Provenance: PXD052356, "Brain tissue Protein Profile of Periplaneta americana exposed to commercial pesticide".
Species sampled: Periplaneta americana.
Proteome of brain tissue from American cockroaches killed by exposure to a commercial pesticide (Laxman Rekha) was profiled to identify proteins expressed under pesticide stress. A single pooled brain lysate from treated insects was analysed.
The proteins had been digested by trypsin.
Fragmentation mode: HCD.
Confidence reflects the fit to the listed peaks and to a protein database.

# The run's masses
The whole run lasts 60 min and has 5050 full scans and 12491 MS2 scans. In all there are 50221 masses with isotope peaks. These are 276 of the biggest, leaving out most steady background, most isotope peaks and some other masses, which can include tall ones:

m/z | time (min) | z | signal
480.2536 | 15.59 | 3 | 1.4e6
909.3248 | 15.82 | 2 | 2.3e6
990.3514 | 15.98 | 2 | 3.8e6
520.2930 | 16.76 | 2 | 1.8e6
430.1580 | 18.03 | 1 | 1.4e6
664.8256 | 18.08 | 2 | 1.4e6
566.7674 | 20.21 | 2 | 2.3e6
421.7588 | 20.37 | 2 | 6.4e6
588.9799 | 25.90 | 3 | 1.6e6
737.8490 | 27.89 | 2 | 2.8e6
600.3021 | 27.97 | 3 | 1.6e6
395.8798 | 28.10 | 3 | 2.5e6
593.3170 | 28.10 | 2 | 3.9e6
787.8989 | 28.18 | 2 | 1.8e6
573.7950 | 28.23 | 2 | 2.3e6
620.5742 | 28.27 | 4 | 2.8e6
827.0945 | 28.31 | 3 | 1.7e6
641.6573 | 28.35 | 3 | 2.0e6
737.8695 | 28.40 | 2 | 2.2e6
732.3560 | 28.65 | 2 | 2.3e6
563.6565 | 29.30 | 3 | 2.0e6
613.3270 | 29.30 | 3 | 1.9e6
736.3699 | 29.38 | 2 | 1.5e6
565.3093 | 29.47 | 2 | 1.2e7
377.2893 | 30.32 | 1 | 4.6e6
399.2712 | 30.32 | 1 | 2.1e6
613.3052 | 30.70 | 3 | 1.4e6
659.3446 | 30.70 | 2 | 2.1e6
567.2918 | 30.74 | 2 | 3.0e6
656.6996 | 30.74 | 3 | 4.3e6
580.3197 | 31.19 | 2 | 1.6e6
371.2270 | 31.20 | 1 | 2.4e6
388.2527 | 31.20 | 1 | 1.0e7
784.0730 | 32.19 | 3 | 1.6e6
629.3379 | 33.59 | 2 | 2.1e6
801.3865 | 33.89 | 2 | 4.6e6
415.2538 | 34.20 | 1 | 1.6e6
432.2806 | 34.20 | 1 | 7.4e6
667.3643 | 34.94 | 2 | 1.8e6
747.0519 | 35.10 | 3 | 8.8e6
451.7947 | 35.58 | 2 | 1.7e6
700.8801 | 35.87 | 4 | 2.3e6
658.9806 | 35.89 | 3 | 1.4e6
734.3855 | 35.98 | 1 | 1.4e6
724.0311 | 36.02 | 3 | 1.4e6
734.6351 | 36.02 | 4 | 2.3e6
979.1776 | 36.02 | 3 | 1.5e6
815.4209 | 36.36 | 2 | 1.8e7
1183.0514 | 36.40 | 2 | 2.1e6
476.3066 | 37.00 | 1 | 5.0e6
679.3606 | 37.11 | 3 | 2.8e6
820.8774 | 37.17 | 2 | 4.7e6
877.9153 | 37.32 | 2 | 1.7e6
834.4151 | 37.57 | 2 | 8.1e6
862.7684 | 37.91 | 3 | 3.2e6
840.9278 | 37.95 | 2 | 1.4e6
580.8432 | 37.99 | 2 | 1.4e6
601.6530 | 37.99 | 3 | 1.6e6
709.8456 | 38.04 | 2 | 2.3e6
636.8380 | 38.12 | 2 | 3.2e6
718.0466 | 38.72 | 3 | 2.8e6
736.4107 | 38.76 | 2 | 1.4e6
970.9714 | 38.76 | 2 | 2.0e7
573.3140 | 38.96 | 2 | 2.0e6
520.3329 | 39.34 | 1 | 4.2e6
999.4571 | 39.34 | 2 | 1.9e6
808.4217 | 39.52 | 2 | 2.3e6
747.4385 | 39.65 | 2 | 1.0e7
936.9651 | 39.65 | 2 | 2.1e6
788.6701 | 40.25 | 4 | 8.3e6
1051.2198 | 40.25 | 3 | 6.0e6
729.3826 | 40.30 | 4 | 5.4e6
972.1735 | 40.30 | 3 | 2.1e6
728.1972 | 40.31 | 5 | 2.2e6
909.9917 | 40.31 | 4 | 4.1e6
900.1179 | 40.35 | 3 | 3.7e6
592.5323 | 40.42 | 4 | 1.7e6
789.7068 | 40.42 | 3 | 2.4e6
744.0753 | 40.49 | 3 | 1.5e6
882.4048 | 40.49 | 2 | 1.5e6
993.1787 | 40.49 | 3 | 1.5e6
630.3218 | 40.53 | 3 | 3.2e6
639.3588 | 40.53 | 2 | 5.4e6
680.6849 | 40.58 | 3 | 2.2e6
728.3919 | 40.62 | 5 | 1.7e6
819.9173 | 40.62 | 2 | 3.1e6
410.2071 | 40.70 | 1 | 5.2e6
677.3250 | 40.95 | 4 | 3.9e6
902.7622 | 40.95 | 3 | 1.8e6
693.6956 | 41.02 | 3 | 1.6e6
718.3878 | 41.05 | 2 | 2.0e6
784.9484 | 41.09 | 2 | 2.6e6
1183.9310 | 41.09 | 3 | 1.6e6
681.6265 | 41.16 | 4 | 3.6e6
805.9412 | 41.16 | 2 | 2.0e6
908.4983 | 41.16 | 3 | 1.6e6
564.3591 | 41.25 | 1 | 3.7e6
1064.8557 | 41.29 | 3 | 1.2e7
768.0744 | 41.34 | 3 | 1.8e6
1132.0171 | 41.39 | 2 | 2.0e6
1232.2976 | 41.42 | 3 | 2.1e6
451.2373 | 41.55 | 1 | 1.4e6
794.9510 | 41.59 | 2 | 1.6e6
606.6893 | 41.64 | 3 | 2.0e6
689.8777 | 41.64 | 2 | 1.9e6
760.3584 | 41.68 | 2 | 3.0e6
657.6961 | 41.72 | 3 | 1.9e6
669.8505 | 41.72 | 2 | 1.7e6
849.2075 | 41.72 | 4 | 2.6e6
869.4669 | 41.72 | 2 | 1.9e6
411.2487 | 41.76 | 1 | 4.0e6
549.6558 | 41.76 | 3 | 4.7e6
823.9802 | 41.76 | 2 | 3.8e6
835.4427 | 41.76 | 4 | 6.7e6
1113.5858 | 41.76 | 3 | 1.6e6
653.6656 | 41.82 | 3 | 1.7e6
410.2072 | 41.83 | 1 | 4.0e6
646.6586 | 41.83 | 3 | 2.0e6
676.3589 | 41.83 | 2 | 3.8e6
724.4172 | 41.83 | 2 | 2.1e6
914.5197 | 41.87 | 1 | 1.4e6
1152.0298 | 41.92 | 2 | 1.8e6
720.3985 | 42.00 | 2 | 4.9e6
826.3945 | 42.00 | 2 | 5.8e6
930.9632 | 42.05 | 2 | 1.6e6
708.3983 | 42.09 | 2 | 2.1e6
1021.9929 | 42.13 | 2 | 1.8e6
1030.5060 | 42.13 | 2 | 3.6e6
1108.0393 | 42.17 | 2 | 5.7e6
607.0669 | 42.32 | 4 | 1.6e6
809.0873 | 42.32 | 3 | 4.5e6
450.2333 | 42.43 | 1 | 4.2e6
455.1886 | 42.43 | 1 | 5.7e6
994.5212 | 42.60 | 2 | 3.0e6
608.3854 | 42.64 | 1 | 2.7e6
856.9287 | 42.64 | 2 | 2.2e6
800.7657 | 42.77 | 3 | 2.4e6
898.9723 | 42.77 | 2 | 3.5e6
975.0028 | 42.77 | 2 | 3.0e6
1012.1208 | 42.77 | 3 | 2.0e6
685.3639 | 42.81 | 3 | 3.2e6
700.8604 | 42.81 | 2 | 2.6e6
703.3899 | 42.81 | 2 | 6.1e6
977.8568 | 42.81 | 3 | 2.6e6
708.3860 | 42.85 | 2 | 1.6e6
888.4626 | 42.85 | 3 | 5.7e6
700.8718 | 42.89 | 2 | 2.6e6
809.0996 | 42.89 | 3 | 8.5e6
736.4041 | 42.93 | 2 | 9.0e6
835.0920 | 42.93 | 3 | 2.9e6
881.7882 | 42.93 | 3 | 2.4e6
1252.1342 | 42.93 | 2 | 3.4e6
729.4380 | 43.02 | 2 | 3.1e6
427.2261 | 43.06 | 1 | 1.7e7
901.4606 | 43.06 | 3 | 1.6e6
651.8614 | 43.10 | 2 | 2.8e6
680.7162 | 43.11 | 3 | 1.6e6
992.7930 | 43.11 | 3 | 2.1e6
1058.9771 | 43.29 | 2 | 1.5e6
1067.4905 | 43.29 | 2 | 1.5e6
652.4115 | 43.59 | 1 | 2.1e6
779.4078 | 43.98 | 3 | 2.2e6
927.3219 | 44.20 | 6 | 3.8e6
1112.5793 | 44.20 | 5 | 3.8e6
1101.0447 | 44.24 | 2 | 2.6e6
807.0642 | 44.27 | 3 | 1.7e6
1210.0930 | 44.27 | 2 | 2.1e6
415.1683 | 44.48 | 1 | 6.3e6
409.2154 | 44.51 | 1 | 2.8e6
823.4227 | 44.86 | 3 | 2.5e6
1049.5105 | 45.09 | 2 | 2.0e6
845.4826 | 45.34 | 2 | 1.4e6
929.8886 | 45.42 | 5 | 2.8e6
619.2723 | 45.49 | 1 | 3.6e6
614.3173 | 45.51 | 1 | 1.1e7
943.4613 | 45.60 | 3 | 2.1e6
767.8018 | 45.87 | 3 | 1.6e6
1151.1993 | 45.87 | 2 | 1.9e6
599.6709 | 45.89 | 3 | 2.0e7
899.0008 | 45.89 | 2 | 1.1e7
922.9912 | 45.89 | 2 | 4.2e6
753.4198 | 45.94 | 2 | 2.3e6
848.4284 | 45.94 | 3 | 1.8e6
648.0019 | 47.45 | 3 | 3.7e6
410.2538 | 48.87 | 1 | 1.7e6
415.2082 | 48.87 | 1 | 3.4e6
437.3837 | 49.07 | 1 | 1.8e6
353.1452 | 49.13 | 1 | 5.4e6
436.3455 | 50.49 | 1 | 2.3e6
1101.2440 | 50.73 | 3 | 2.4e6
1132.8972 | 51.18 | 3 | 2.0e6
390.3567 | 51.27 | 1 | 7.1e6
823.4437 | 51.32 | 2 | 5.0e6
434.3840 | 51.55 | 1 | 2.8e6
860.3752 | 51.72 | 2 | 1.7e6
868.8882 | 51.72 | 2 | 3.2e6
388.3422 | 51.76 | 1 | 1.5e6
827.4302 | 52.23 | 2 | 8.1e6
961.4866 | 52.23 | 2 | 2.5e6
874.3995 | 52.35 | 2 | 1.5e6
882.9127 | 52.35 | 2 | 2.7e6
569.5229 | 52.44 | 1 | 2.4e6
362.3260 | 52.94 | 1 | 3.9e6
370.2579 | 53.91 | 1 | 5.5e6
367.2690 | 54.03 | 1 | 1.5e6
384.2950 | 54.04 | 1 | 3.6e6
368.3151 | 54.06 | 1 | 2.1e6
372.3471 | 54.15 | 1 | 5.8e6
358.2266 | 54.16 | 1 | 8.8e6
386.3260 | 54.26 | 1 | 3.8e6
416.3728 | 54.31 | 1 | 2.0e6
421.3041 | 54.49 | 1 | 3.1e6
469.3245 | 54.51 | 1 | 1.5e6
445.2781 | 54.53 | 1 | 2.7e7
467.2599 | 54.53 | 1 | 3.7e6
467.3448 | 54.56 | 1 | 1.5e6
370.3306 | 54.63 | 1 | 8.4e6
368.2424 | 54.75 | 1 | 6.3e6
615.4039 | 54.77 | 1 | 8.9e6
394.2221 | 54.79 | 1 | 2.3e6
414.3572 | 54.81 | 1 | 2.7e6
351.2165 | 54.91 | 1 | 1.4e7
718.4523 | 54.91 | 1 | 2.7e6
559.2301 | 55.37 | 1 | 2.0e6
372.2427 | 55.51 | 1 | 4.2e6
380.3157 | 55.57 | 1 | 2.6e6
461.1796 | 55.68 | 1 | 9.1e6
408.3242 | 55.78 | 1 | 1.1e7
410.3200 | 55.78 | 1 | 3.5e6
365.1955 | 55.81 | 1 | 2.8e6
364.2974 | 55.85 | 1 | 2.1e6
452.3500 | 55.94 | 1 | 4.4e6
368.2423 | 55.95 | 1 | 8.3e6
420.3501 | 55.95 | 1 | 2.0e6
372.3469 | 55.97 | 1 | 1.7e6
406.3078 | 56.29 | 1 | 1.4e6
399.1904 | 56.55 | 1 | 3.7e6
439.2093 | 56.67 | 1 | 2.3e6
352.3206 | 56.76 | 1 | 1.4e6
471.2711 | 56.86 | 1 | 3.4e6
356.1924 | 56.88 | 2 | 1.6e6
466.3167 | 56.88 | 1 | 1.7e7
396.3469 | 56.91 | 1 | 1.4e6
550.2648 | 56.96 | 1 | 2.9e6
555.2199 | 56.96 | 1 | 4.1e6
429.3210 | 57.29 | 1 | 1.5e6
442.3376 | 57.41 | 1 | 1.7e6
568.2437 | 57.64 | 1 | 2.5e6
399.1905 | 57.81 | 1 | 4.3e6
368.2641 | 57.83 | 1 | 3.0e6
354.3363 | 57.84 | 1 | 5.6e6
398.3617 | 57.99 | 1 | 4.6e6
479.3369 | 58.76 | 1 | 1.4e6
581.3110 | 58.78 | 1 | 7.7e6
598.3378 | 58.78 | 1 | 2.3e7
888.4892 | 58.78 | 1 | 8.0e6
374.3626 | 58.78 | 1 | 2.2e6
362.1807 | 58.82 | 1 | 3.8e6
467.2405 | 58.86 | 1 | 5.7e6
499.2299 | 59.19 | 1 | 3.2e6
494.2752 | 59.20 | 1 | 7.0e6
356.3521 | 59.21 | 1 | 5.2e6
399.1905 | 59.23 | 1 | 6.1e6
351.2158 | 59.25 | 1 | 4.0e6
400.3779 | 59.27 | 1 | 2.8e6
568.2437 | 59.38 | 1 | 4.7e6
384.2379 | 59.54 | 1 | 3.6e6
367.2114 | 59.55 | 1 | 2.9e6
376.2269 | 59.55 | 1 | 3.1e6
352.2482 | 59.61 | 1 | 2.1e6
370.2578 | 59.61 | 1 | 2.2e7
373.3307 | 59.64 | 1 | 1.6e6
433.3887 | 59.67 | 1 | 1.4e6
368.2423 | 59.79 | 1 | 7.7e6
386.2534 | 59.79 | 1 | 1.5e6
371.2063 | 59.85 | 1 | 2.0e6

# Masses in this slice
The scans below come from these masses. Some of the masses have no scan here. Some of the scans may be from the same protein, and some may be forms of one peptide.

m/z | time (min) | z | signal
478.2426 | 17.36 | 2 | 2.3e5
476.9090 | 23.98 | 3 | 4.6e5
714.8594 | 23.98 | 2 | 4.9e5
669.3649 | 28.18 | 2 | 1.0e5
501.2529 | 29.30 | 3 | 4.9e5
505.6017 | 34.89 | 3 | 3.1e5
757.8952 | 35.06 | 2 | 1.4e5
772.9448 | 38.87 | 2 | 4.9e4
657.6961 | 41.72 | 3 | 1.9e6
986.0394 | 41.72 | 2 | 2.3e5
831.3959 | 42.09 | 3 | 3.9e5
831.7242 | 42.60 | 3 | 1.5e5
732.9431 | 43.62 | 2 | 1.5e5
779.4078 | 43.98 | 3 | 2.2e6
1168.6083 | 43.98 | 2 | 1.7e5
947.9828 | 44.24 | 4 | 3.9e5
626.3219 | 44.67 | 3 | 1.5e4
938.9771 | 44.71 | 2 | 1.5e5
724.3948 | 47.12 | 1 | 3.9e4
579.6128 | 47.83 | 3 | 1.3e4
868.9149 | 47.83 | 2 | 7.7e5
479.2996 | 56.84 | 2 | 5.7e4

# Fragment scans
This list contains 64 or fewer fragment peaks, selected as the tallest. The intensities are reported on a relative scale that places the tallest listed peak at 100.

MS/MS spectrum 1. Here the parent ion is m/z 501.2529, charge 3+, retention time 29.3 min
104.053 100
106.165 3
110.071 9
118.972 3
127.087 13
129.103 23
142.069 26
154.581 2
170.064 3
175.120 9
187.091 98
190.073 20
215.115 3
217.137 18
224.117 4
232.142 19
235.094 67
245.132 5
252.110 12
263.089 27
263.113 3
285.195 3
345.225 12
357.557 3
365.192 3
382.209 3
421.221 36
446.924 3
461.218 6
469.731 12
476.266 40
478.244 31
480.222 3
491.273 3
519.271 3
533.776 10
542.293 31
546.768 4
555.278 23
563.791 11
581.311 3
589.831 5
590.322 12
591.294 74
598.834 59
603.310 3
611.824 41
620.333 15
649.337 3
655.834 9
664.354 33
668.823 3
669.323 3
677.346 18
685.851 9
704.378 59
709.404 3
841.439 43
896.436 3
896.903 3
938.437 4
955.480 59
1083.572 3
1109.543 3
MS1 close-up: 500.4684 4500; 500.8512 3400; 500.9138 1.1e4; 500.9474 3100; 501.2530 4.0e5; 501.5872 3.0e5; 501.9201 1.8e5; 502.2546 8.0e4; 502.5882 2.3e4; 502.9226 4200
Fragment assignments: 175.120 y1; 232.142 y2; 345.225 y3; 476.266 y4; 591.294 y5; 704.378 y6; 841.439 y7; 421.221 y7 2+; 955.480 y8; 478.244 y8 2+; 563.791 y9 2+; 620.333 y10 2+; 685.851 y11 2+; 263.089 b2; 215.115 y2-NH3; 469.731 y8-NH3 2+; 555.278 y9-NH3 2+; 611.824 y10-NH3 2+; 677.346 y11-NH3 2+; 235.094 a2; 217.137 internal ML-CO; 224.117 internal NH-CO; 245.132 internal ML; 252.110 internal NH; 285.195 internal LK(carb); 365.192 internal NHL; 480.222 internal NHLD; 104.053 immonium M; 110.071 immonium H
Match: MMLK(carb)NHLDMIGR
Assignment confidence: 0.90
Source protein: Myofilin (ANN_18569, A0ABQ8SQC6)

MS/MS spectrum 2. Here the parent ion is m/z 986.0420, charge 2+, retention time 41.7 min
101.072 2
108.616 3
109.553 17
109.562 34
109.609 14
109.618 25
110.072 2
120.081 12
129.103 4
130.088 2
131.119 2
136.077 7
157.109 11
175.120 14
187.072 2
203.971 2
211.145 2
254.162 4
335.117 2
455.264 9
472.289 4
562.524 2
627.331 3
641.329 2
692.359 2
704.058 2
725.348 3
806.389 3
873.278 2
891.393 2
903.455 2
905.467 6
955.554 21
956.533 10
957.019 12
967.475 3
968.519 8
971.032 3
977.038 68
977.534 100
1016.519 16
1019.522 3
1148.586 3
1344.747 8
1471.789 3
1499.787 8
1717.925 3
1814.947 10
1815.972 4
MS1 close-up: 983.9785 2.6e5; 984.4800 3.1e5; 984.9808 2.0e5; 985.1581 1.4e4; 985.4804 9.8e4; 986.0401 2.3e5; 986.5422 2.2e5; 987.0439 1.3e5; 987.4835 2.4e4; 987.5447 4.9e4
Fragment assignments: 175.120 y1; 472.289 y4; 955.554 y9; 1344.747 y12; 1717.925 y15; 1814.947 y16; 254.162 b2; 627.331 b5; 1016.519 b8; 1499.787 b13; 157.109 y1-H2O; 455.264 y4-NH3; 641.329 b11-H2O 2+; 1471.789 a13; 977.038 prec-H2O 2+; 977.534 prec-NH3 2+; 211.145 internal PL; 120.081 immonium F
Match: RPLMELFEPVSSLPLSR
Assignment confidence: 0.90
Source protein: Myofilin (ANN_18569, A0ABQ8SQC6)

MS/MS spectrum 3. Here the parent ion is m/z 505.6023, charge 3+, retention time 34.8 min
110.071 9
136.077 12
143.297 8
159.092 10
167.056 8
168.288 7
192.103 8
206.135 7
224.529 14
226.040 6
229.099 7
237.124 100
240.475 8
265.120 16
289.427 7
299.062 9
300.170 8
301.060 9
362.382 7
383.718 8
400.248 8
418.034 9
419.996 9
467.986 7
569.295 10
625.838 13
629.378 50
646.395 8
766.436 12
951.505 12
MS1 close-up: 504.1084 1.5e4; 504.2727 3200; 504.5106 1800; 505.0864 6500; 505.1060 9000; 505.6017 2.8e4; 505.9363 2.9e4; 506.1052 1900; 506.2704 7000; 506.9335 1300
Fragment assignments: 629.378 y5; 766.436 y6; 383.718 y6 2+; 951.505 y8; 569.295 y9 2+; 625.838 y10 2+; 265.120 b2; 237.124 a2; 300.170 internal LW; 110.071 immonium H; 136.077 immonium Y; 159.092 immonium W
Match: TYLWGQHPIRPF
Assignment confidence: 0.90
Source protein: Myofilin (ANN_18569, A0ABQ8SQC6)

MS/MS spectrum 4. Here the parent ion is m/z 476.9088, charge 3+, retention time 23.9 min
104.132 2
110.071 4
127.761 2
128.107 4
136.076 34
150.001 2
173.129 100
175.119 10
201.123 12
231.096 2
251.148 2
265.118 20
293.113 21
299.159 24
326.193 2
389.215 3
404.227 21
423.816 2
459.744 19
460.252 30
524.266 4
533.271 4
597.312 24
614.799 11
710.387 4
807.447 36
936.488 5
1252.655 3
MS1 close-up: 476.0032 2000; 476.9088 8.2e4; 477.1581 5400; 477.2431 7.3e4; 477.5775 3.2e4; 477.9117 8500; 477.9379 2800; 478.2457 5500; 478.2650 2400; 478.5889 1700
Fragment assignments: 175.119 y1; 389.215 y3; 460.252 y4; 597.312 y5; 299.159 y5 2+; 710.387 y6; 807.447 y7; 404.227 y7 2+; 936.488 y8; 533.271 y9 2+; 614.799 y10 2+; 201.123 b2; 459.744 y8-H2O 2+; 524.266 y9-H2O 2+; 173.129 a2; 251.148 internal LH; 265.118 internal YE-CO; 293.113 internal YE; 110.071 immonium H; 136.076 immonium Y
Match: SIYEEPLHAVDR
Assignment confidence: 0.99
Source protein: Myofilin (ANN_18569, A0ABQ8SQC6)

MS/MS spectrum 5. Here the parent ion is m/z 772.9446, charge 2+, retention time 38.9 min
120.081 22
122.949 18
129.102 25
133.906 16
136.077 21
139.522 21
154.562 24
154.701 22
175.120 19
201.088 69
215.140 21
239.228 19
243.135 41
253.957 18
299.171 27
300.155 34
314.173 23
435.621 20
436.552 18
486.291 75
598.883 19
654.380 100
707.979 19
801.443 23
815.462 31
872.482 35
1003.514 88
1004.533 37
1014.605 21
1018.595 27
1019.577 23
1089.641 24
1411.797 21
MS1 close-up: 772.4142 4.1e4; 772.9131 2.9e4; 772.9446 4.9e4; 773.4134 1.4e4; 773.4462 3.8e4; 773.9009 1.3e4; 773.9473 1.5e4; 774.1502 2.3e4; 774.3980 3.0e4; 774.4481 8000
Fragment assignments: none made
Match: no reliable match

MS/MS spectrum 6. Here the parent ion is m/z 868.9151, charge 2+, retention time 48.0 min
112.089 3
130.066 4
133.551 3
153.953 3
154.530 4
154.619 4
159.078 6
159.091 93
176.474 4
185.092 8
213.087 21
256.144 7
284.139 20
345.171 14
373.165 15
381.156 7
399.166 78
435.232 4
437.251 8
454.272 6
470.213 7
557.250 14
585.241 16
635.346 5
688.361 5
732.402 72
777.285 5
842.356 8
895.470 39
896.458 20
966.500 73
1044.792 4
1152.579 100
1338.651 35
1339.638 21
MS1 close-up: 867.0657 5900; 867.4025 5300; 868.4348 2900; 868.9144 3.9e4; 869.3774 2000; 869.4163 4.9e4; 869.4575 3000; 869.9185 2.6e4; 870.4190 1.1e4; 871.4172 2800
Fragment assignments: 435.232 y3; 635.346 y5; 732.402 y6; 895.470 y7; 966.500 y8; 1152.579 y9; 1338.651 y10; 213.087 b2; 399.166 b3; 585.241 b4; 842.356 b6; 381.156 b3-H2O; 185.092 a2; 557.250 a4; 256.144 internal PW-CO; 284.139 internal PW; 345.171 internal WW-CO; 373.165 internal WW; 454.272 internal PSLR; 470.213 internal PWW; 159.091 immonium W
Match: DPWWWAYPSLRPY
Assignment confidence: 0.99
Source protein: Myofilin (ANN_18569, A0ABQ8SQC6)

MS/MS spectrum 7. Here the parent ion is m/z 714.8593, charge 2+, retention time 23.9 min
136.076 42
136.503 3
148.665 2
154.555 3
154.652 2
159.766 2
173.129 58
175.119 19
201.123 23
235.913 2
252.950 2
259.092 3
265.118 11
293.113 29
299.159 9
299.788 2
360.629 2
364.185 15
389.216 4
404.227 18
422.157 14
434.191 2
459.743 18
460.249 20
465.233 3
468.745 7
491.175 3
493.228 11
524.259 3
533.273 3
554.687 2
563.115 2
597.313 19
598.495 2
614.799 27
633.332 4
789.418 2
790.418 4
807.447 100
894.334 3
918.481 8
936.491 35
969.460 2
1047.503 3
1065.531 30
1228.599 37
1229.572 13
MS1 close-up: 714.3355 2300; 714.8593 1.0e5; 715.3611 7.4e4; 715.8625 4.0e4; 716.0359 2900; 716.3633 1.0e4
Same neutral mass as scan 4, at another charge and at about the same time. Recurring here: scan 4's y3, y4, y5, y7, y7 2+, y8, y9 2+ and y10 2+.
Fragment assignments: 175.119 y1; 389.216 y3; 460.249 y4; 597.313 y5; 807.447 y7; 404.227 y7 2+; 936.491 y8; 468.745 y8 2+; 1065.531 y9; 533.273 y9 2+; 1228.599 y10; 614.799 y10 2+; 201.123 b2; 364.185 b3; 493.228 b4; 969.460 b8; 790.418 y7-NH3; 918.481 y8-H2O; 459.743 y8-H2O 2+; 1047.503 y9-H2O; 524.259 y9-H2O 2+; 173.129 a2; 465.233 a4; 259.092 internal EE; 265.118 internal YE-CO; 293.113 internal YE; 422.157 internal YEE; 633.332 internal PLHAVD; 136.076 immonium Y
Match: SIYEEPLHAVDR
Assignment confidence: 0.99
Source protein: Myofilin (ANN_18569, A0ABQ8SQC6)

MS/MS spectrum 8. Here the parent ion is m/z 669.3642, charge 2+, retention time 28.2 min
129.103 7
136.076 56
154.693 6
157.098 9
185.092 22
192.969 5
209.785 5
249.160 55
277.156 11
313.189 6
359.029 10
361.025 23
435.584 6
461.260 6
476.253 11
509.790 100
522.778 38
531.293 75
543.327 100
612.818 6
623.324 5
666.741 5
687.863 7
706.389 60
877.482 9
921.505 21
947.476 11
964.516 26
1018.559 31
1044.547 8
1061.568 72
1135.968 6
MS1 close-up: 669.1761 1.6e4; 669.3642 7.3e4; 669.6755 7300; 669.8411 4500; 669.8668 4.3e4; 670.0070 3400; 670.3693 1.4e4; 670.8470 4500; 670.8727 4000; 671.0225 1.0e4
Fragment assignments: 543.327 y5; 706.389 y6; 877.482 y7; 964.516 y8; 1061.568 y9; 531.293 y9 2+; 612.818 y10 2+; 277.156 b2; 947.476 y8-NH3; 1044.547 y9-NH3; 522.778 y9-NH3 2+; 249.160 a2; 157.098 internal PS-CO; 185.092 internal PS; 136.076 immonium Y
Match: LYPSK(carb)YPLSAR
Assignment confidence: 0.90
Source protein: Myofilin (ANN_18569, A0ABQ8SQC6)

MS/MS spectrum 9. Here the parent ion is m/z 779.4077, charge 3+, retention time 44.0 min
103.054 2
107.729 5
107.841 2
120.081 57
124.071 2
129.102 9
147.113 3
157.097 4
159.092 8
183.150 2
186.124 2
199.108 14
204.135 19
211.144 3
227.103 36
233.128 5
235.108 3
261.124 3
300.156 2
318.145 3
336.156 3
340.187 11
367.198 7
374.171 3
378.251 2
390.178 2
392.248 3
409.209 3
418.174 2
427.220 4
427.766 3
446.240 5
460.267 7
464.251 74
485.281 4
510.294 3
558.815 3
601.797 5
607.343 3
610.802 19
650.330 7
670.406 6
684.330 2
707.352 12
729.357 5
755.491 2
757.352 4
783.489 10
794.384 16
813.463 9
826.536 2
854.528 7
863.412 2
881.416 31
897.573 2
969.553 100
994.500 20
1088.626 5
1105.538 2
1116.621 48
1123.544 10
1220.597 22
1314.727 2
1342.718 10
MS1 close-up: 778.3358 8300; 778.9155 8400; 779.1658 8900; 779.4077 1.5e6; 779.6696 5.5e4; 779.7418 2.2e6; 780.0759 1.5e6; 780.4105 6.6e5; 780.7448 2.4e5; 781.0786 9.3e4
Fragment assignments: 147.113 y1; 204.135 y2; 367.198 y3; 464.251 y4; 650.330 y5; 707.352 y6; 794.384 y7; 881.416 y8; 994.500 y9; 1123.544 y10; 1220.597 y11; 610.802 y11 2+; 684.330 y12 2+; 157.097 b2; 460.267 b4; 670.406 b6; 783.489 b7; 392.248 b7 2+; 854.528 b8; 427.766 b8 2+; 969.553 b9; 485.281 b9 2+; 1116.621 b10; 558.815 b10 2+; 607.343 b11 2+; 1342.718 b12; 186.124 y2-H2O; 446.240 y4-H2O; 863.412 y8-H2O; 1105.538 y10-H2O; 601.797 y11-H2O 2+; 129.102 a2; 755.491 a7; 826.536 a8; 1088.626 a10; 1314.727 a12; 183.150 internal PL-CO; 199.108 internal PE-CO; 211.144 internal PL; 227.103 internal PE; 233.128 internal PY-CO; 261.124 internal PY; 300.156 internal LAD; 318.145 internal PYG; 340.187 internal PEL; 374.171 internal FPE; 418.174 internal SSGW; 427.220 internal PELS; 510.294 internal PLLAD; 120.081 immonium F; 159.092 immonium W
Match: GVFRPLLADFPELSSGWPYGK
Assignment confidence: 0.99
Source protein: Myofilin (ANN_18569, A0ABQ8SQC6)

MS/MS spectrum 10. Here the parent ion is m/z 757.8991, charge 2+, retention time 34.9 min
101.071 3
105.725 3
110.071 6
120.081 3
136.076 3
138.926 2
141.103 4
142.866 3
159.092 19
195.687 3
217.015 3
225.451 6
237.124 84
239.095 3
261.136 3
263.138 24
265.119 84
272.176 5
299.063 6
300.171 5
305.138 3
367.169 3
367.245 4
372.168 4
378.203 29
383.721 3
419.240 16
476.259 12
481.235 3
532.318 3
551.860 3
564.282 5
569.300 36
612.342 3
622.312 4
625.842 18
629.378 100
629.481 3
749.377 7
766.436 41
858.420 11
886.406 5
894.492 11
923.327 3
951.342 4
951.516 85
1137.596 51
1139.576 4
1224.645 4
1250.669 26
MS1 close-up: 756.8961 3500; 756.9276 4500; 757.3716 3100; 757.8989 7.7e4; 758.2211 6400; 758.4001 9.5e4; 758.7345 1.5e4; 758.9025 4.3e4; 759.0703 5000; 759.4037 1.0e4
Same neutral mass as scan 3, in a different charge state and at about the same time. Shared peaks include scan 3's b2, y5, y6, y6 2+, y8, y9 2+ and y10 2+.
Fragment assignments: 263.138 y2; 419.240 y3; 532.318 y4; 629.378 y5; 766.436 y6; 383.721 y6 2+; 894.492 y7; 951.516 y8; 476.259 y8 2+; 1137.596 y9; 569.300 y9 2+; 1250.669 y10; 625.842 y10 2+; 265.119 b2; 378.203 b3; 564.282 b4; 612.342 y5-NH3; 237.124 a2; 749.377 prec-NH3 2+; 272.176 internal LW-CO; 300.171 internal LW; 367.245 internal PIR; 372.168 internal WGQ; 101.071 immonium Q; 110.071 immonium H; 120.081 immonium F; 136.076 immonium Y; 159.092 immonium W
Match: TYLWGQHPIRPF
Assignment confidence: 0.99
Source protein: Myofilin (ANN_18569, A0ABQ8SQC6)

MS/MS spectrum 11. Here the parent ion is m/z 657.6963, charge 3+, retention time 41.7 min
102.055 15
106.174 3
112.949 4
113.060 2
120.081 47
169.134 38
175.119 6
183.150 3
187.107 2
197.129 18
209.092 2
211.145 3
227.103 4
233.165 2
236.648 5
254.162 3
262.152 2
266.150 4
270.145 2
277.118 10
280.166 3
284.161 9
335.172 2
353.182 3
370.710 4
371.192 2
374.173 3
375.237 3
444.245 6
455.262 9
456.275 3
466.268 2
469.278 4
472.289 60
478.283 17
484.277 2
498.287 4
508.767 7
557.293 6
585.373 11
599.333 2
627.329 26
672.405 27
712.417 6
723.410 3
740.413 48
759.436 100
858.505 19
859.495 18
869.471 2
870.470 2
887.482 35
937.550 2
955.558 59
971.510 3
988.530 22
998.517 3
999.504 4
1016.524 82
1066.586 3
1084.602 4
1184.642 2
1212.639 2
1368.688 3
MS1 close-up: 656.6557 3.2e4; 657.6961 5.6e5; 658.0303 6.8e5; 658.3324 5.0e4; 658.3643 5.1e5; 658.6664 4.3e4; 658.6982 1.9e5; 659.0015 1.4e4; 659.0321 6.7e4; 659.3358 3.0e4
Same neutral mass as scan 2, in a different charge state and at about the same time. The peaks in common include scan 2's b2, b5, b8, y1, y4 and y9.
Fragment assignments: 175.119 y1; 262.152 y2; 375.237 y3; 472.289 y4; 236.648 y4 2+; 585.373 y5; 672.405 y6; 759.436 y7; 858.505 y8; 955.558 y9; 478.283 y9 2+; 1084.602 y10; 254.162 b2; 498.287 b4; 627.329 b5; 740.413 b6; 370.710 b6 2+; 887.482 b7; 444.245 b7 2+; 1016.524 b8; 508.767 b8 2+; 557.293 b9 2+; 1212.639 b10; 455.262 y4-NH3; 937.550 y9-H2O; 469.278 y9-H2O 2+; 1066.586 y10-H2O; 869.471 b7-H2O; 998.517 b8-H2O; 999.504 b8-NH3; 1368.688 b12-H2O; 599.333 a5; 712.417 a6; 988.530 a8; 169.134 internal PV-CO; 183.150 internal PL-CO; 187.107 internal VS; 197.129 internal PV; 209.092 internal EP-H2O; 211.145 internal PL; 227.103 internal EP; 266.150 internal PVS-H2O; 277.118 internal FE; 284.161 internal PVS; 371.192 internal PVSS; 374.173 internal LME; 484.277 internal PVSSL; 102.055 immonium E; 120.081 immonium F; 870.470 b7-H2O isotope
Match: RPLMELFEPVSSLPLSR
Assignment confidence: 0.99
Source protein: Myofilin (ANN_18569, A0ABQ8SQC6)

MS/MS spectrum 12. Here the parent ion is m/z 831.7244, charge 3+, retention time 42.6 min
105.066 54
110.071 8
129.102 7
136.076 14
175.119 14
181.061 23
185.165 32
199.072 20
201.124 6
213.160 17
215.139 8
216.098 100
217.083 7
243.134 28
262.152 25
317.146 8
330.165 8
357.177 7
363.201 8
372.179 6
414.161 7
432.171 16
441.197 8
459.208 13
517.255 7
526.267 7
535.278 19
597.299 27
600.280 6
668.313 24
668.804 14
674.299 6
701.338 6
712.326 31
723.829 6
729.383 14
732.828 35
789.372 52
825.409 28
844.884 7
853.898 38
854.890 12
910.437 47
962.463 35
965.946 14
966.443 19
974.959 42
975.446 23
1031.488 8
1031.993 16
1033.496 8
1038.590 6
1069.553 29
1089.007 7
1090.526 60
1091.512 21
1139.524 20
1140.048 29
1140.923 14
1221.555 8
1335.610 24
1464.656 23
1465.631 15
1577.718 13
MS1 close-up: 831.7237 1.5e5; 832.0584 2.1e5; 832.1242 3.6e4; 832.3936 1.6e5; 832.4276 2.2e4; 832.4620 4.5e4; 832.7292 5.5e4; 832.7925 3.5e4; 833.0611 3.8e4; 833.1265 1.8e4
Fragment assignments: 175.119 y1; 262.152 y2; 363.201 y3; 526.267 y4; 597.299 y5; 712.326 y6; 825.409 y7; 962.463 y8; 1033.496 y9; 517.255 y9 2+; 1090.526 y10; 1221.555 y11; 1335.610 y12; 668.313 y12 2+; 1464.656 y13; 732.828 y13 2+; 1577.718 y14; 789.372 y14 2+; 853.898 y15 2+; 910.437 y16 2+; 974.959 y17 2+; 1031.488 y18 2+; 1089.007 y19 2+; 1139.524 y20 2+; 216.098 b2; 317.146 b3; 432.171 b4; 674.299 b6; 723.829 y13-H2O 2+; 844.884 y15-H2O 2+; 965.946 y17-H2O 2+; 966.443 y17-NH3 2+; 199.072 b2-NH3; 414.161 b4-H2O; 975.446 b18-H2O 2+; 215.139 internal LE-CO; 217.083 internal TD; 243.134 internal LE; 330.165 internal TDL; 357.177 internal IEN; 372.179 internal ELE; 459.208 internal TDLE; 110.071 immonium H; 136.076 immonium Y; 1031.993 y18 2+ isotope
Match: SQTDLELEIENMGAHLN(deam)AYTSR
Assignment confidence: 0.99
Source protein: Mitochondrial processing peptidase (ANN_27025, A0ABQ8RX26)

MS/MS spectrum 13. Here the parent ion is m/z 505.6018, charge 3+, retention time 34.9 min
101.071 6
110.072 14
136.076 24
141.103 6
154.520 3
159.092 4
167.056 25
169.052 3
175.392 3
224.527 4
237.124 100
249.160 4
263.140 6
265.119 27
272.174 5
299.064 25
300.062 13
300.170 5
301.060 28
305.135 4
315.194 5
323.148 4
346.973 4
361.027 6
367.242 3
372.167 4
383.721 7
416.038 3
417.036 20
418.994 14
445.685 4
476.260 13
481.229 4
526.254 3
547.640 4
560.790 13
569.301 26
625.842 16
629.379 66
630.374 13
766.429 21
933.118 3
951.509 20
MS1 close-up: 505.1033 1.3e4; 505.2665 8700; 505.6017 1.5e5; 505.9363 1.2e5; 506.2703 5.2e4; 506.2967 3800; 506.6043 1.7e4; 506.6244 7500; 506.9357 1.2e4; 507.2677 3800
Same neutral mass as scan 10, in a different charge state and at about the same time. The peaks in common include that scan's y2, y5, y6, y6 2+, y8, y8 2+, y9 2+ and y10 2+.
Fragment assignments: 263.140 y2; 629.379 y5; 315.194 y5 2+; 766.429 y6; 383.721 y6 2+; 951.509 y8; 476.260 y8 2+; 569.301 y9 2+; 625.842 y10 2+; 265.119 b2; 560.790 y9-NH3 2+; 237.124 a2; 272.174 internal LW-CO; 300.170 internal LW; 323.148 internal GQH; 367.242 internal PIR; 372.167 internal WGQ; 101.071 immonium Q; 110.072 immonium H; 136.076 immonium Y; 159.092 immonium W
Match: TYLWGQHPIRPF
Assignment confidence: 0.99
Source protein: Myofilin (ANN_18569, A0ABQ8SQC6)

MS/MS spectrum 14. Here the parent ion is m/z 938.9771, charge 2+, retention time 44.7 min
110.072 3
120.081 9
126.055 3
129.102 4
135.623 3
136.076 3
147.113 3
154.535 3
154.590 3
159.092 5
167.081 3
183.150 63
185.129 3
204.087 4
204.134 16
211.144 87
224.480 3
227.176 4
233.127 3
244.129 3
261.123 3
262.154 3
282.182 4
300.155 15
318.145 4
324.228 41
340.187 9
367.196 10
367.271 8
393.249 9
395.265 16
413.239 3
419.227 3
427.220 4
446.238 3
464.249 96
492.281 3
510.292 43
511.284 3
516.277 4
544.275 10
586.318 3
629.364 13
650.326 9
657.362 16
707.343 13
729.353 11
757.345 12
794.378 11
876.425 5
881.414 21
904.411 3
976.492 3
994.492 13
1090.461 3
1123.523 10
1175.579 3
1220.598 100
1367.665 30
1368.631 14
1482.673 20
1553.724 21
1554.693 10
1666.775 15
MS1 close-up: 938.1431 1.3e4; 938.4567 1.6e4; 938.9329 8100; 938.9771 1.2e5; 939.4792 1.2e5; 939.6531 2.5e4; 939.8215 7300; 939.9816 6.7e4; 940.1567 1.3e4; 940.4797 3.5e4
Compared with scan 9, the neutral mass is about 459.26 Da lighter. The peaks in common include scan 9's y4, y5, y6, y7, y8, y9, y10 and y11. Moved by the same mass: that scan's b6 to 211.144 (b2 here), b7 to 324.228 (b3 here), b8 to 395.265 (b4 here), b9 to 510.292 (b5 here), b10 to 657.362 (b6 here).
Fragment assignments: 147.113 y1; 204.134 y2; 367.196 y3; 464.249 y4; 650.326 y5; 707.343 y6; 794.378 y7; 881.414 y8; 994.492 y9; 1123.523 y10; 1220.598 y11; 1367.665 y12; 1482.673 y13; 1553.724 y14; 211.144 b2; 324.228 b3; 395.265 b4; 510.292 b5; 657.362 b6; 129.102 y1-H2O; 446.238 y4-H2O; 976.492 y9-H2O; 492.281 b5-H2O; 183.150 a2; 367.271 a4; 629.364 a6; 185.129 internal LA; 227.176 internal LL; 233.127 internal PY-CO; 261.123 internal PY; 300.155 internal LAD; 318.145 internal PYG; 340.187 internal PEL; 413.239 internal LLAD; 427.220 internal PELS; 120.081 immonium F; 136.076 immonium Y; 159.092 immonium W
Match: PLLADFPELSSGWPYGK
Assignment confidence: 0.99
Source protein: Myofilin (ANN_18569, A0ABQ8SQC6)

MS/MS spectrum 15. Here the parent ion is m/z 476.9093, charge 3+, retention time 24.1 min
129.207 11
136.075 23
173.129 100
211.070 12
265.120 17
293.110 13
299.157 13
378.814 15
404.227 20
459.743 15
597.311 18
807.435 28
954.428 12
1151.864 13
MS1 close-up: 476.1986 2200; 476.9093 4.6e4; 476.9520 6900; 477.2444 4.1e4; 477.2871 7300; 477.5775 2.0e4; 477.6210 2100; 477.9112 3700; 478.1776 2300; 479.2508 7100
The same precursor as scan 4 and at about the same time. Shared peaks include that scan's y5, y5 2+, y7 and y7 2+.
Fragment assignments: 597.311 y5; 299.157 y5 2+; 807.435 y7; 404.227 y7 2+; 459.743 y8-H2O 2+; 173.129 a2; 136.075 immonium Y
Match: SIYEEPLHAVDR
Assignment confidence: 0.60
Source protein: Myofilin (ANN_18569, A0ABQ8SQC6), if the peptide is right

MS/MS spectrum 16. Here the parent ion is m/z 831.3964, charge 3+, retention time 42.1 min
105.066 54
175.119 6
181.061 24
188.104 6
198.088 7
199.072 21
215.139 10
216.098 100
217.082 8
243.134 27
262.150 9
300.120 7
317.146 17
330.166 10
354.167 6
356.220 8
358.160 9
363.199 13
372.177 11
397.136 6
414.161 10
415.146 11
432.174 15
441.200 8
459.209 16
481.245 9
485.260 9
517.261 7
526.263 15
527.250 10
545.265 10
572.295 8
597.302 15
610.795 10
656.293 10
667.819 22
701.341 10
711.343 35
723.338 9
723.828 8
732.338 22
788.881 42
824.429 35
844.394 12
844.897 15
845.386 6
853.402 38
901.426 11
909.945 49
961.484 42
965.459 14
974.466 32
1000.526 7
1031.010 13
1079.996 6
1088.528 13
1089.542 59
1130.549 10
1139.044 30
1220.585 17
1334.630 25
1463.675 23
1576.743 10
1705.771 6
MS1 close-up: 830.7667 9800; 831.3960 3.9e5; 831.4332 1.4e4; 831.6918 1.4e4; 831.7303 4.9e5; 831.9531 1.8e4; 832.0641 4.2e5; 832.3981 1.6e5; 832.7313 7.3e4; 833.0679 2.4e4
Compared with scan 12, the neutral mass is about 0.98 Da lighter. The peaks in common include that scan's b2, b3, b4, y1, y2, y3, y4 and y5. Shifted by that mass: that scan's y6 to 711.343, y7 to 824.429, y8 to 961.484, y10 to 1089.542, y11 to 1220.585.
Fragment assignments: 175.119 y1; 262.150 y2; 363.199 y3; 526.263 y4; 597.302 y5; 711.343 y6; 824.429 y7; 961.484 y8; 481.245 y8 2+; 1089.542 y10; 1220.585 y11; 610.795 y11 2+; 1334.630 y12; 667.819 y12 2+; 1463.675 y13; 732.338 y13 2+; 1576.743 y14; 788.881 y14 2+; 853.402 y15 2+; 909.945 y16 2+; 974.466 y17 2+; 1031.010 y18 2+; 1088.528 y19 2+; 1139.044 y20 2+; 216.098 b2; 317.146 b3; 432.174 b4; 723.338 y13-H2O 2+; 723.828 y13-NH3 2+; 844.394 y15-H2O 2+; 844.897 y15-NH3 2+; 901.426 y16-NH3 2+; 965.459 y17-H2O 2+; 198.088 b2-H2O; 199.072 b2-NH3; 300.120 b3-NH3; 414.161 b4-H2O; 415.146 b4-NH3; 527.250 b5-H2O; 656.293 b6-H2O; 188.104 a2; 215.139 internal LE-CO; 217.082 internal TD; 243.134 internal LE; 330.166 internal TDL; 354.167 internal ELE-H2O; 356.220 internal LEL; 358.160 internal DLE; 372.177 internal ELE; 459.209 internal TDLE; 485.260 internal LELE
Match: SQTDLELEIENMGAHLNAYTSR
Assignment confidence: 0.99
Source protein: Mitochondrial processing peptidase (ANN_27025, A0ABQ8RX26)

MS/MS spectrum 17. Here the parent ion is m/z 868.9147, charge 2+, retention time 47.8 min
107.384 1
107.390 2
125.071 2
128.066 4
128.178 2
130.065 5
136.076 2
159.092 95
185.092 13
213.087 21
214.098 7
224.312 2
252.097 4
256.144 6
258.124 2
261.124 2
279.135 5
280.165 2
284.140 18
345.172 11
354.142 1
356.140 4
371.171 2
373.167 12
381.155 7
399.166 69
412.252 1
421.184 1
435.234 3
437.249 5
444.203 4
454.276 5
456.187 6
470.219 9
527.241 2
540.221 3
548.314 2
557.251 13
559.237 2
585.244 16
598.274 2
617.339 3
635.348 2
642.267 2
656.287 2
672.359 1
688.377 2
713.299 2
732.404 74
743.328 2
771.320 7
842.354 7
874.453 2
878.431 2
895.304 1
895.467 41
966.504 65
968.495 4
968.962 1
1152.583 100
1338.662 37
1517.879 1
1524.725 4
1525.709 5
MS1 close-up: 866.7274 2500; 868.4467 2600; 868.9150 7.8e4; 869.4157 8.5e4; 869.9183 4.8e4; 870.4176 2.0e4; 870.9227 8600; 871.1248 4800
The same precursor as scan 6 and at about the same time. Shared peaks include that scan's b6, y3, y5, y6, y7, y8, y9 and y10.
Fragment assignments: 279.135 y2; 435.234 y3; 548.314 y4; 635.348 y5; 732.404 y6; 895.467 y7; 966.504 y8; 1152.583 y9; 1338.662 y10; 213.087 b2; 399.166 b3; 585.244 b4; 771.320 b5; 842.354 b6; 261.124 y2-H2O; 617.339 y5-H2O; 381.155 b3-H2O; 185.092 a2; 371.171 a3; 557.251 a4; 743.328 a5; 256.144 internal PW-CO; 258.124 internal WA; 284.140 internal PW; 345.172 internal WW-CO; 373.167 internal WW; 421.184 internal WAY; 444.203 internal WWA; 454.276 internal PSLR; 470.219 internal PWW; 136.076 immonium Y; 159.092 immonium W
Match: DPWWWAYPSLRPY
Assignment confidence: 0.99
Source protein: Myofilin (ANN_18569, A0ABQ8SQC6)

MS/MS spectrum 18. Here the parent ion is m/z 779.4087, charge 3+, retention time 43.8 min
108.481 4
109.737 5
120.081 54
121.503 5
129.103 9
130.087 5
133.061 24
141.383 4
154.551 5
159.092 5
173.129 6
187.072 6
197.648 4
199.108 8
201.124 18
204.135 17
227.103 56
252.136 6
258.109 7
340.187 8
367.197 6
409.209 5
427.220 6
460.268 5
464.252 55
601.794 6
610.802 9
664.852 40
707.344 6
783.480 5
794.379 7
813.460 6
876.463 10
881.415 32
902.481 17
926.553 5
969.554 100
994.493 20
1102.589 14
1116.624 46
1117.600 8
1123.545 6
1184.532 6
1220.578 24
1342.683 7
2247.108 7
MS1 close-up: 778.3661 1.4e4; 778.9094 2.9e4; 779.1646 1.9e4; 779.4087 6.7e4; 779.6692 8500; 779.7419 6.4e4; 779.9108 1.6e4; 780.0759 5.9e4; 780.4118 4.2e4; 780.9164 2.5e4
Same precursor as scan 9 and at about the same time. Shared peaks include that scan's y4, y6, y7, y8, y9, y10, y11 and y11 2+.
Fragment assignments: 204.135 y2; 367.197 y3; 464.252 y4; 707.344 y6; 794.379 y7; 881.415 y8; 994.493 y9; 1123.545 y10; 1220.578 y11; 610.802 y11 2+; 460.268 b4; 783.480 b7; 969.554 b9; 1116.624 b10; 130.087 y1-NH3; 601.794 y11-H2O 2+; 129.103 a2; 173.129 internal LS-CO; 187.072 internal AD; 199.108 internal PE-CO; 201.124 internal LS; 227.103 internal PE; 340.187 internal PEL; 427.220 internal PELS; 120.081 immonium F; 159.092 immonium W
Match: GVFRPLLADFPELSSGWPYGK
Assignment confidence: 0.99
Source protein: Myofilin (ANN_18569, A0ABQ8SQC6)

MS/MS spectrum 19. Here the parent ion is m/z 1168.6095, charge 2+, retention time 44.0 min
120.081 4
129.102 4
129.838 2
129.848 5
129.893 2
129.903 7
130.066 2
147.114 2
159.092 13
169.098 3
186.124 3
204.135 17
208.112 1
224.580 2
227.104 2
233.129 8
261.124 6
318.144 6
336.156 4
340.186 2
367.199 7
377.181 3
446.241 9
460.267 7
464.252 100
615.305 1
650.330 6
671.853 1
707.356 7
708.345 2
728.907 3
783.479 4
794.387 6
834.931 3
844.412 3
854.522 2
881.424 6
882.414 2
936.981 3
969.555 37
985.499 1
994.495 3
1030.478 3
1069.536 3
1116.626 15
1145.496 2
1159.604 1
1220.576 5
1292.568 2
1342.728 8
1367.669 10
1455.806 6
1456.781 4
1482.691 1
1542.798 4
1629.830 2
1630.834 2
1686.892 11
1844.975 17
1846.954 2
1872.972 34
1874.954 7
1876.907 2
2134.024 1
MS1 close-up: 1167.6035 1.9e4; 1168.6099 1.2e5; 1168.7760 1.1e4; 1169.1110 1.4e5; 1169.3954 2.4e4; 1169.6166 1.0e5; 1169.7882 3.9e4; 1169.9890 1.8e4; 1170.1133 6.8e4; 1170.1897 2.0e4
The same neutral mass as scan 18, in a different charge state and at about the same time. The peaks in common include that scan's b10, y2, y3, y4, y6, y7, y8 and y9.
Fragment assignments: 147.114 y1; 204.135 y2; 367.199 y3; 464.252 y4; 650.330 y5; 707.356 y6; 794.387 y7; 881.424 y8; 994.495 y9; 1367.669 y12; 1482.691 y13; 460.267 b4; 783.479 b7; 854.522 b8; 969.555 b9; 1116.626 b10; 1342.728 b12; 671.853 b12 2+; 1455.806 b13; 1686.892 b16; 1872.972 b17; 936.981 b17 2+; 186.124 y2-H2O; 446.241 y4-H2O; 834.931 b16-H2O 2+; 129.102 a2; 1844.975 a17; 1159.604 prec-H2O 2+; 227.104 internal PE; 233.129 internal PY-CO; 261.124 internal PY; 318.144 internal PYG; 340.186 internal PEL; 120.081 immonium F; 159.092 immonium W
Match: GVFRPLLADFPELSSGWPYGK
Assignment confidence: 0.99
Source protein: Myofilin (ANN_18569, A0ABQ8SQC6)

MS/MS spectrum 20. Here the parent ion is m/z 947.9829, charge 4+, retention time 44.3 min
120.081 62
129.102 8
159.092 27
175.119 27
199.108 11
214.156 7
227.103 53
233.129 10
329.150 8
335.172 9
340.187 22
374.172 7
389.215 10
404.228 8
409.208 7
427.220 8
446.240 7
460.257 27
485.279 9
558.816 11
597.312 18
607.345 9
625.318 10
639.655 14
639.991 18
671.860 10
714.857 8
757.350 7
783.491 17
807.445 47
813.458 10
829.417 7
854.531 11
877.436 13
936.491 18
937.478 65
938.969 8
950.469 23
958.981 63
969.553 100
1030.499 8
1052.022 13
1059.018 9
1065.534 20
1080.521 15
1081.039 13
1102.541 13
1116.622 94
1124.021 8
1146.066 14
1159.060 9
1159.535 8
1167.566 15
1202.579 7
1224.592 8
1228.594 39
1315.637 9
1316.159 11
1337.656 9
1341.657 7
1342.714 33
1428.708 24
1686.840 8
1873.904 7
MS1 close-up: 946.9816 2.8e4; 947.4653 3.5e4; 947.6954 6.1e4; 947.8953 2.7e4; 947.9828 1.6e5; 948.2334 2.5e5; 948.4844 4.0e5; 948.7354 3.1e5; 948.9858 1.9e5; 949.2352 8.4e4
Against scan 19, the neutral mass is about 1452.70 Da heavier. The peaks in common include scan 19's b7, b8, b9, b10, b12 and b12 2+.
Fragment assignments: 175.119 y1; 389.215 y3; 460.257 y4; 597.312 y5; 807.445 y7; 404.228 y7 2+; 936.491 y8; 1065.534 y9; 1228.594 y10; 1428.708 y12; 714.857 y12 2+; 958.981 y16 2+; 639.655 y16 3+; 1052.022 y17 2+; 1080.521 y18 2+; 1167.566 y20 2+; 783.491 b7; 854.531 b8; 969.553 b9; 485.279 b9 2+; 1116.622 b10; 558.816 b10 2+; 607.345 b11 2+; 1342.714 b12; 671.860 b12 2+; 950.469 y16-NH3 2+; 1159.060 y20-NH3 2+; 129.102 a2; 199.108 internal PE-CO; 227.103 internal PE; 340.187 internal PEL; 374.172 internal FPE; 427.220 internal PELS; 120.081 immonium F; 159.092 immonium W; 639.991 y16 3+ isotope
Match: GVFRPLLADFPELSSGWPYGK(carb)SIYEEPLHAVDR
Assignment confidence: 0.80
Source protein: Myofilin (ANN_18569, A0ABQ8SQC6), if the peptide is right

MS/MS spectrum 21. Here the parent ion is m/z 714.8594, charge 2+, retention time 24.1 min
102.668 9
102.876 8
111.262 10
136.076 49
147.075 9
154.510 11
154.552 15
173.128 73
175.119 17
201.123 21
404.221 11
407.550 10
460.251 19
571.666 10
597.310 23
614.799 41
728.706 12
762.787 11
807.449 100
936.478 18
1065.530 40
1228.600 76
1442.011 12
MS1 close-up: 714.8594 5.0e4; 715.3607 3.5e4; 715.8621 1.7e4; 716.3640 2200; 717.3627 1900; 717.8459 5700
Same precursor as scan 7 and at about the same time. Shared peaks include that scan's y4, y5, y7, y7 2+, y8, y9, y10 and y10 2+.
Fragment assignments: 175.119 y1; 460.251 y4; 597.310 y5; 807.449 y7; 404.221 y7 2+; 936.478 y8; 1065.530 y9; 1228.600 y10; 614.799 y10 2+; 201.123 b2; 173.128 a2; 136.076 immonium Y
Match: SIYEEPLHAVDR
Assignment confidence: 0.99
Source protein: Myofilin (ANN_18569, A0ABQ8SQC6)

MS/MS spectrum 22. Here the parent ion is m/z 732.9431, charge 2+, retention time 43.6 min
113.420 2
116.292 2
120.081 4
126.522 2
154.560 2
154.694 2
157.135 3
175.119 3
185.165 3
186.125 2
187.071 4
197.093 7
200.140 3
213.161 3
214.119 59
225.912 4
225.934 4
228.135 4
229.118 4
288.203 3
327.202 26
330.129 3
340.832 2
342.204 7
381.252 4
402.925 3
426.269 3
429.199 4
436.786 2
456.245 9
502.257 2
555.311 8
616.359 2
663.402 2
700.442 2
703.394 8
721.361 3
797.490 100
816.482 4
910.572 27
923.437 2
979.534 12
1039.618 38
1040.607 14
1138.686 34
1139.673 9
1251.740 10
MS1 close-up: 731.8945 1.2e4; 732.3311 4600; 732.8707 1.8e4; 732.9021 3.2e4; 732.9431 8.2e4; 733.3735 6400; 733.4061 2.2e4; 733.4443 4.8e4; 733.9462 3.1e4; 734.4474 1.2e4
Fragment assignments: 175.119 y1; 288.203 y2; 700.442 y6; 797.490 y7; 910.572 y8; 1039.618 y9; 1138.686 y10; 214.119 b2; 327.202 b3; 426.269 b4; 555.311 b5; 342.204 y6-NH3 2+; 197.093 b2-NH3; 186.125 a2; 185.165 internal IV-CO; 200.140 internal NI-CO; 213.161 internal IV; 228.135 internal NI; 229.118 internal VE; 381.252 internal IPGI; 456.245 internal NIVE
Match: VNIVEIPGILEIR
Assignment confidence: 0.99
Source protein: Dynamin-type G domain-containing protein (ANN_03639, A0ABQ8U1G9)

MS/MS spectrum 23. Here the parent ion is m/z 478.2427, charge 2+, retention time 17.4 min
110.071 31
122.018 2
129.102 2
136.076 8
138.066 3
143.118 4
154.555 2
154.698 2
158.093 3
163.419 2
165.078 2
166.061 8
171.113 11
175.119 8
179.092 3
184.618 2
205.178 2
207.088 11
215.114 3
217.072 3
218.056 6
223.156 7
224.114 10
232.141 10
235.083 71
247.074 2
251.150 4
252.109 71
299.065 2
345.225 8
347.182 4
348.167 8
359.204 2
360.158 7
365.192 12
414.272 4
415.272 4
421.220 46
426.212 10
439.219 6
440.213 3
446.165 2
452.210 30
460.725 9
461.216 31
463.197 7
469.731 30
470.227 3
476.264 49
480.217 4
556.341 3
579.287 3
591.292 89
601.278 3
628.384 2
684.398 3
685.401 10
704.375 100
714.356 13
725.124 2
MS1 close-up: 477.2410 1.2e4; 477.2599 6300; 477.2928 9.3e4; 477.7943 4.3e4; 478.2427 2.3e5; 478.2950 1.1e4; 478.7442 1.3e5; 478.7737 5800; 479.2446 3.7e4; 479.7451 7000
Compared with scan 1, this peptide measures about 546.27 Da lighter. Shared peaks include scan 1's y1, y2, y3, y4, y5, y6 and y7 2+.
Fragment assignments: 175.119 y1; 232.141 y2; 345.225 y3; 476.264 y4; 591.292 y5; 704.375 y6; 421.220 y7 2+; 252.109 b2; 365.192 b3; 480.217 b4; 158.093 y1-NH3; 215.114 y2-NH3; 235.083 b2-NH3; 347.182 b3-H2O; 348.167 b3-NH3; 463.197 b4-NH3; 224.114 a2; 469.731 prec-NH3 2+; 143.118 internal IG-CO; 171.113 internal IG; 223.156 internal HL-CO; 247.074 internal DM; 251.150 internal HL; 360.158 internal LDM; 110.071 immonium H
Match: NHLDMIGR
Assignment confidence: 0.99
Source protein: Myofilin (ANN_18569, A0ABQ8SQC6)

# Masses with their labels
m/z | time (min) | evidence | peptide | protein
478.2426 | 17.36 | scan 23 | NHLDMIGR | Myofilin (A0ABQ8SQC6)
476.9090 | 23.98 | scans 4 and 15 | SIYEEPLHAVDR | Myofilin (A0ABQ8SQC6)
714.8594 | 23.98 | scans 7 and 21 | SIYEEPLHAVDR | Myofilin (A0ABQ8SQC6)
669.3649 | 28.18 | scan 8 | LYPSK(carb)YPLSAR | Myofilin (A0ABQ8SQC6)
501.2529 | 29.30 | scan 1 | MMLK(carb)NHLDMIGR | Myofilin (A0ABQ8SQC6)
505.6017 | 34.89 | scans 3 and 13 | TYLWGQHPIRPF | Myofilin (A0ABQ8SQC6)
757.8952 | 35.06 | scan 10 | TYLWGQHPIRPF | Myofilin (A0ABQ8SQC6)
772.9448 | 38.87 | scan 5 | unknown | -
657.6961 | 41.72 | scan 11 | RPLMELFEPVSSLPLSR | Myofilin (A0ABQ8SQC6)
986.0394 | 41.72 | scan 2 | RPLMELFEPVSSLPLSR | Myofilin (A0ABQ8SQC6)
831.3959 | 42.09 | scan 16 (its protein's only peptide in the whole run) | SQTDLELEIENMGAHLNAYTSR | Mitochondrial processing peptidase (A0ABQ8RX26) (rests on one peptide)
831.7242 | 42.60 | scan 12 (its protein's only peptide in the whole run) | SQTDLELEIENMGAHLN(deam)AYTSR | Mitochondrial processing peptidase (A0ABQ8RX26) (rests on one peptide)
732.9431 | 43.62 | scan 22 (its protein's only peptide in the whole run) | VNIVEIPGILEIR | Dynamin-type G domain-containing protein (A0ABQ8U1G9) (rests on one peptide)
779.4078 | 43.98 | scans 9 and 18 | GVFRPLLADFPELSSGWPYGK | Myofilin (A0ABQ8SQC6)
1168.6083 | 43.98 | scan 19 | GVFRPLLADFPELSSGWPYGK | Myofilin (A0ABQ8SQC6)
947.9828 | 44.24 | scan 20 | GVFRPLLADFPELSSGWPYGK(carb)SIYEEPLHAVDR (uncertain) | Myofilin (A0ABQ8SQC6), if the peptide is right
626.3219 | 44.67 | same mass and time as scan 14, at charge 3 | PLLADFPELSSGWPYGK | Myofilin (A0ABQ8SQC6)
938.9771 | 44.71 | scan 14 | PLLADFPELSSGWPYGK | Myofilin (A0ABQ8SQC6)
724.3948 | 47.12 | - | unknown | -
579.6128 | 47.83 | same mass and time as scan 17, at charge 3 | DPWWWAYPSLRPY | Myofilin (A0ABQ8SQC6)
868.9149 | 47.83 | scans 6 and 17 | DPWWWAYPSLRPY | Myofilin (A0ABQ8SQC6)
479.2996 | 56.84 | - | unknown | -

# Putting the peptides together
- Scans 1, 2, 3, 4, 6, 7, 8, 9, 10, 11, 13, 14, 17, 18, 19, 21 and 23: 9 peptides of Myofilin (ANN_18569, A0ABQ8SQC6). These scans cover residues 1-12, 48-80, 170-180, 232-248, 252-264 and 288-299 of its 311 residues. Scans 15 and 20 may belong here too.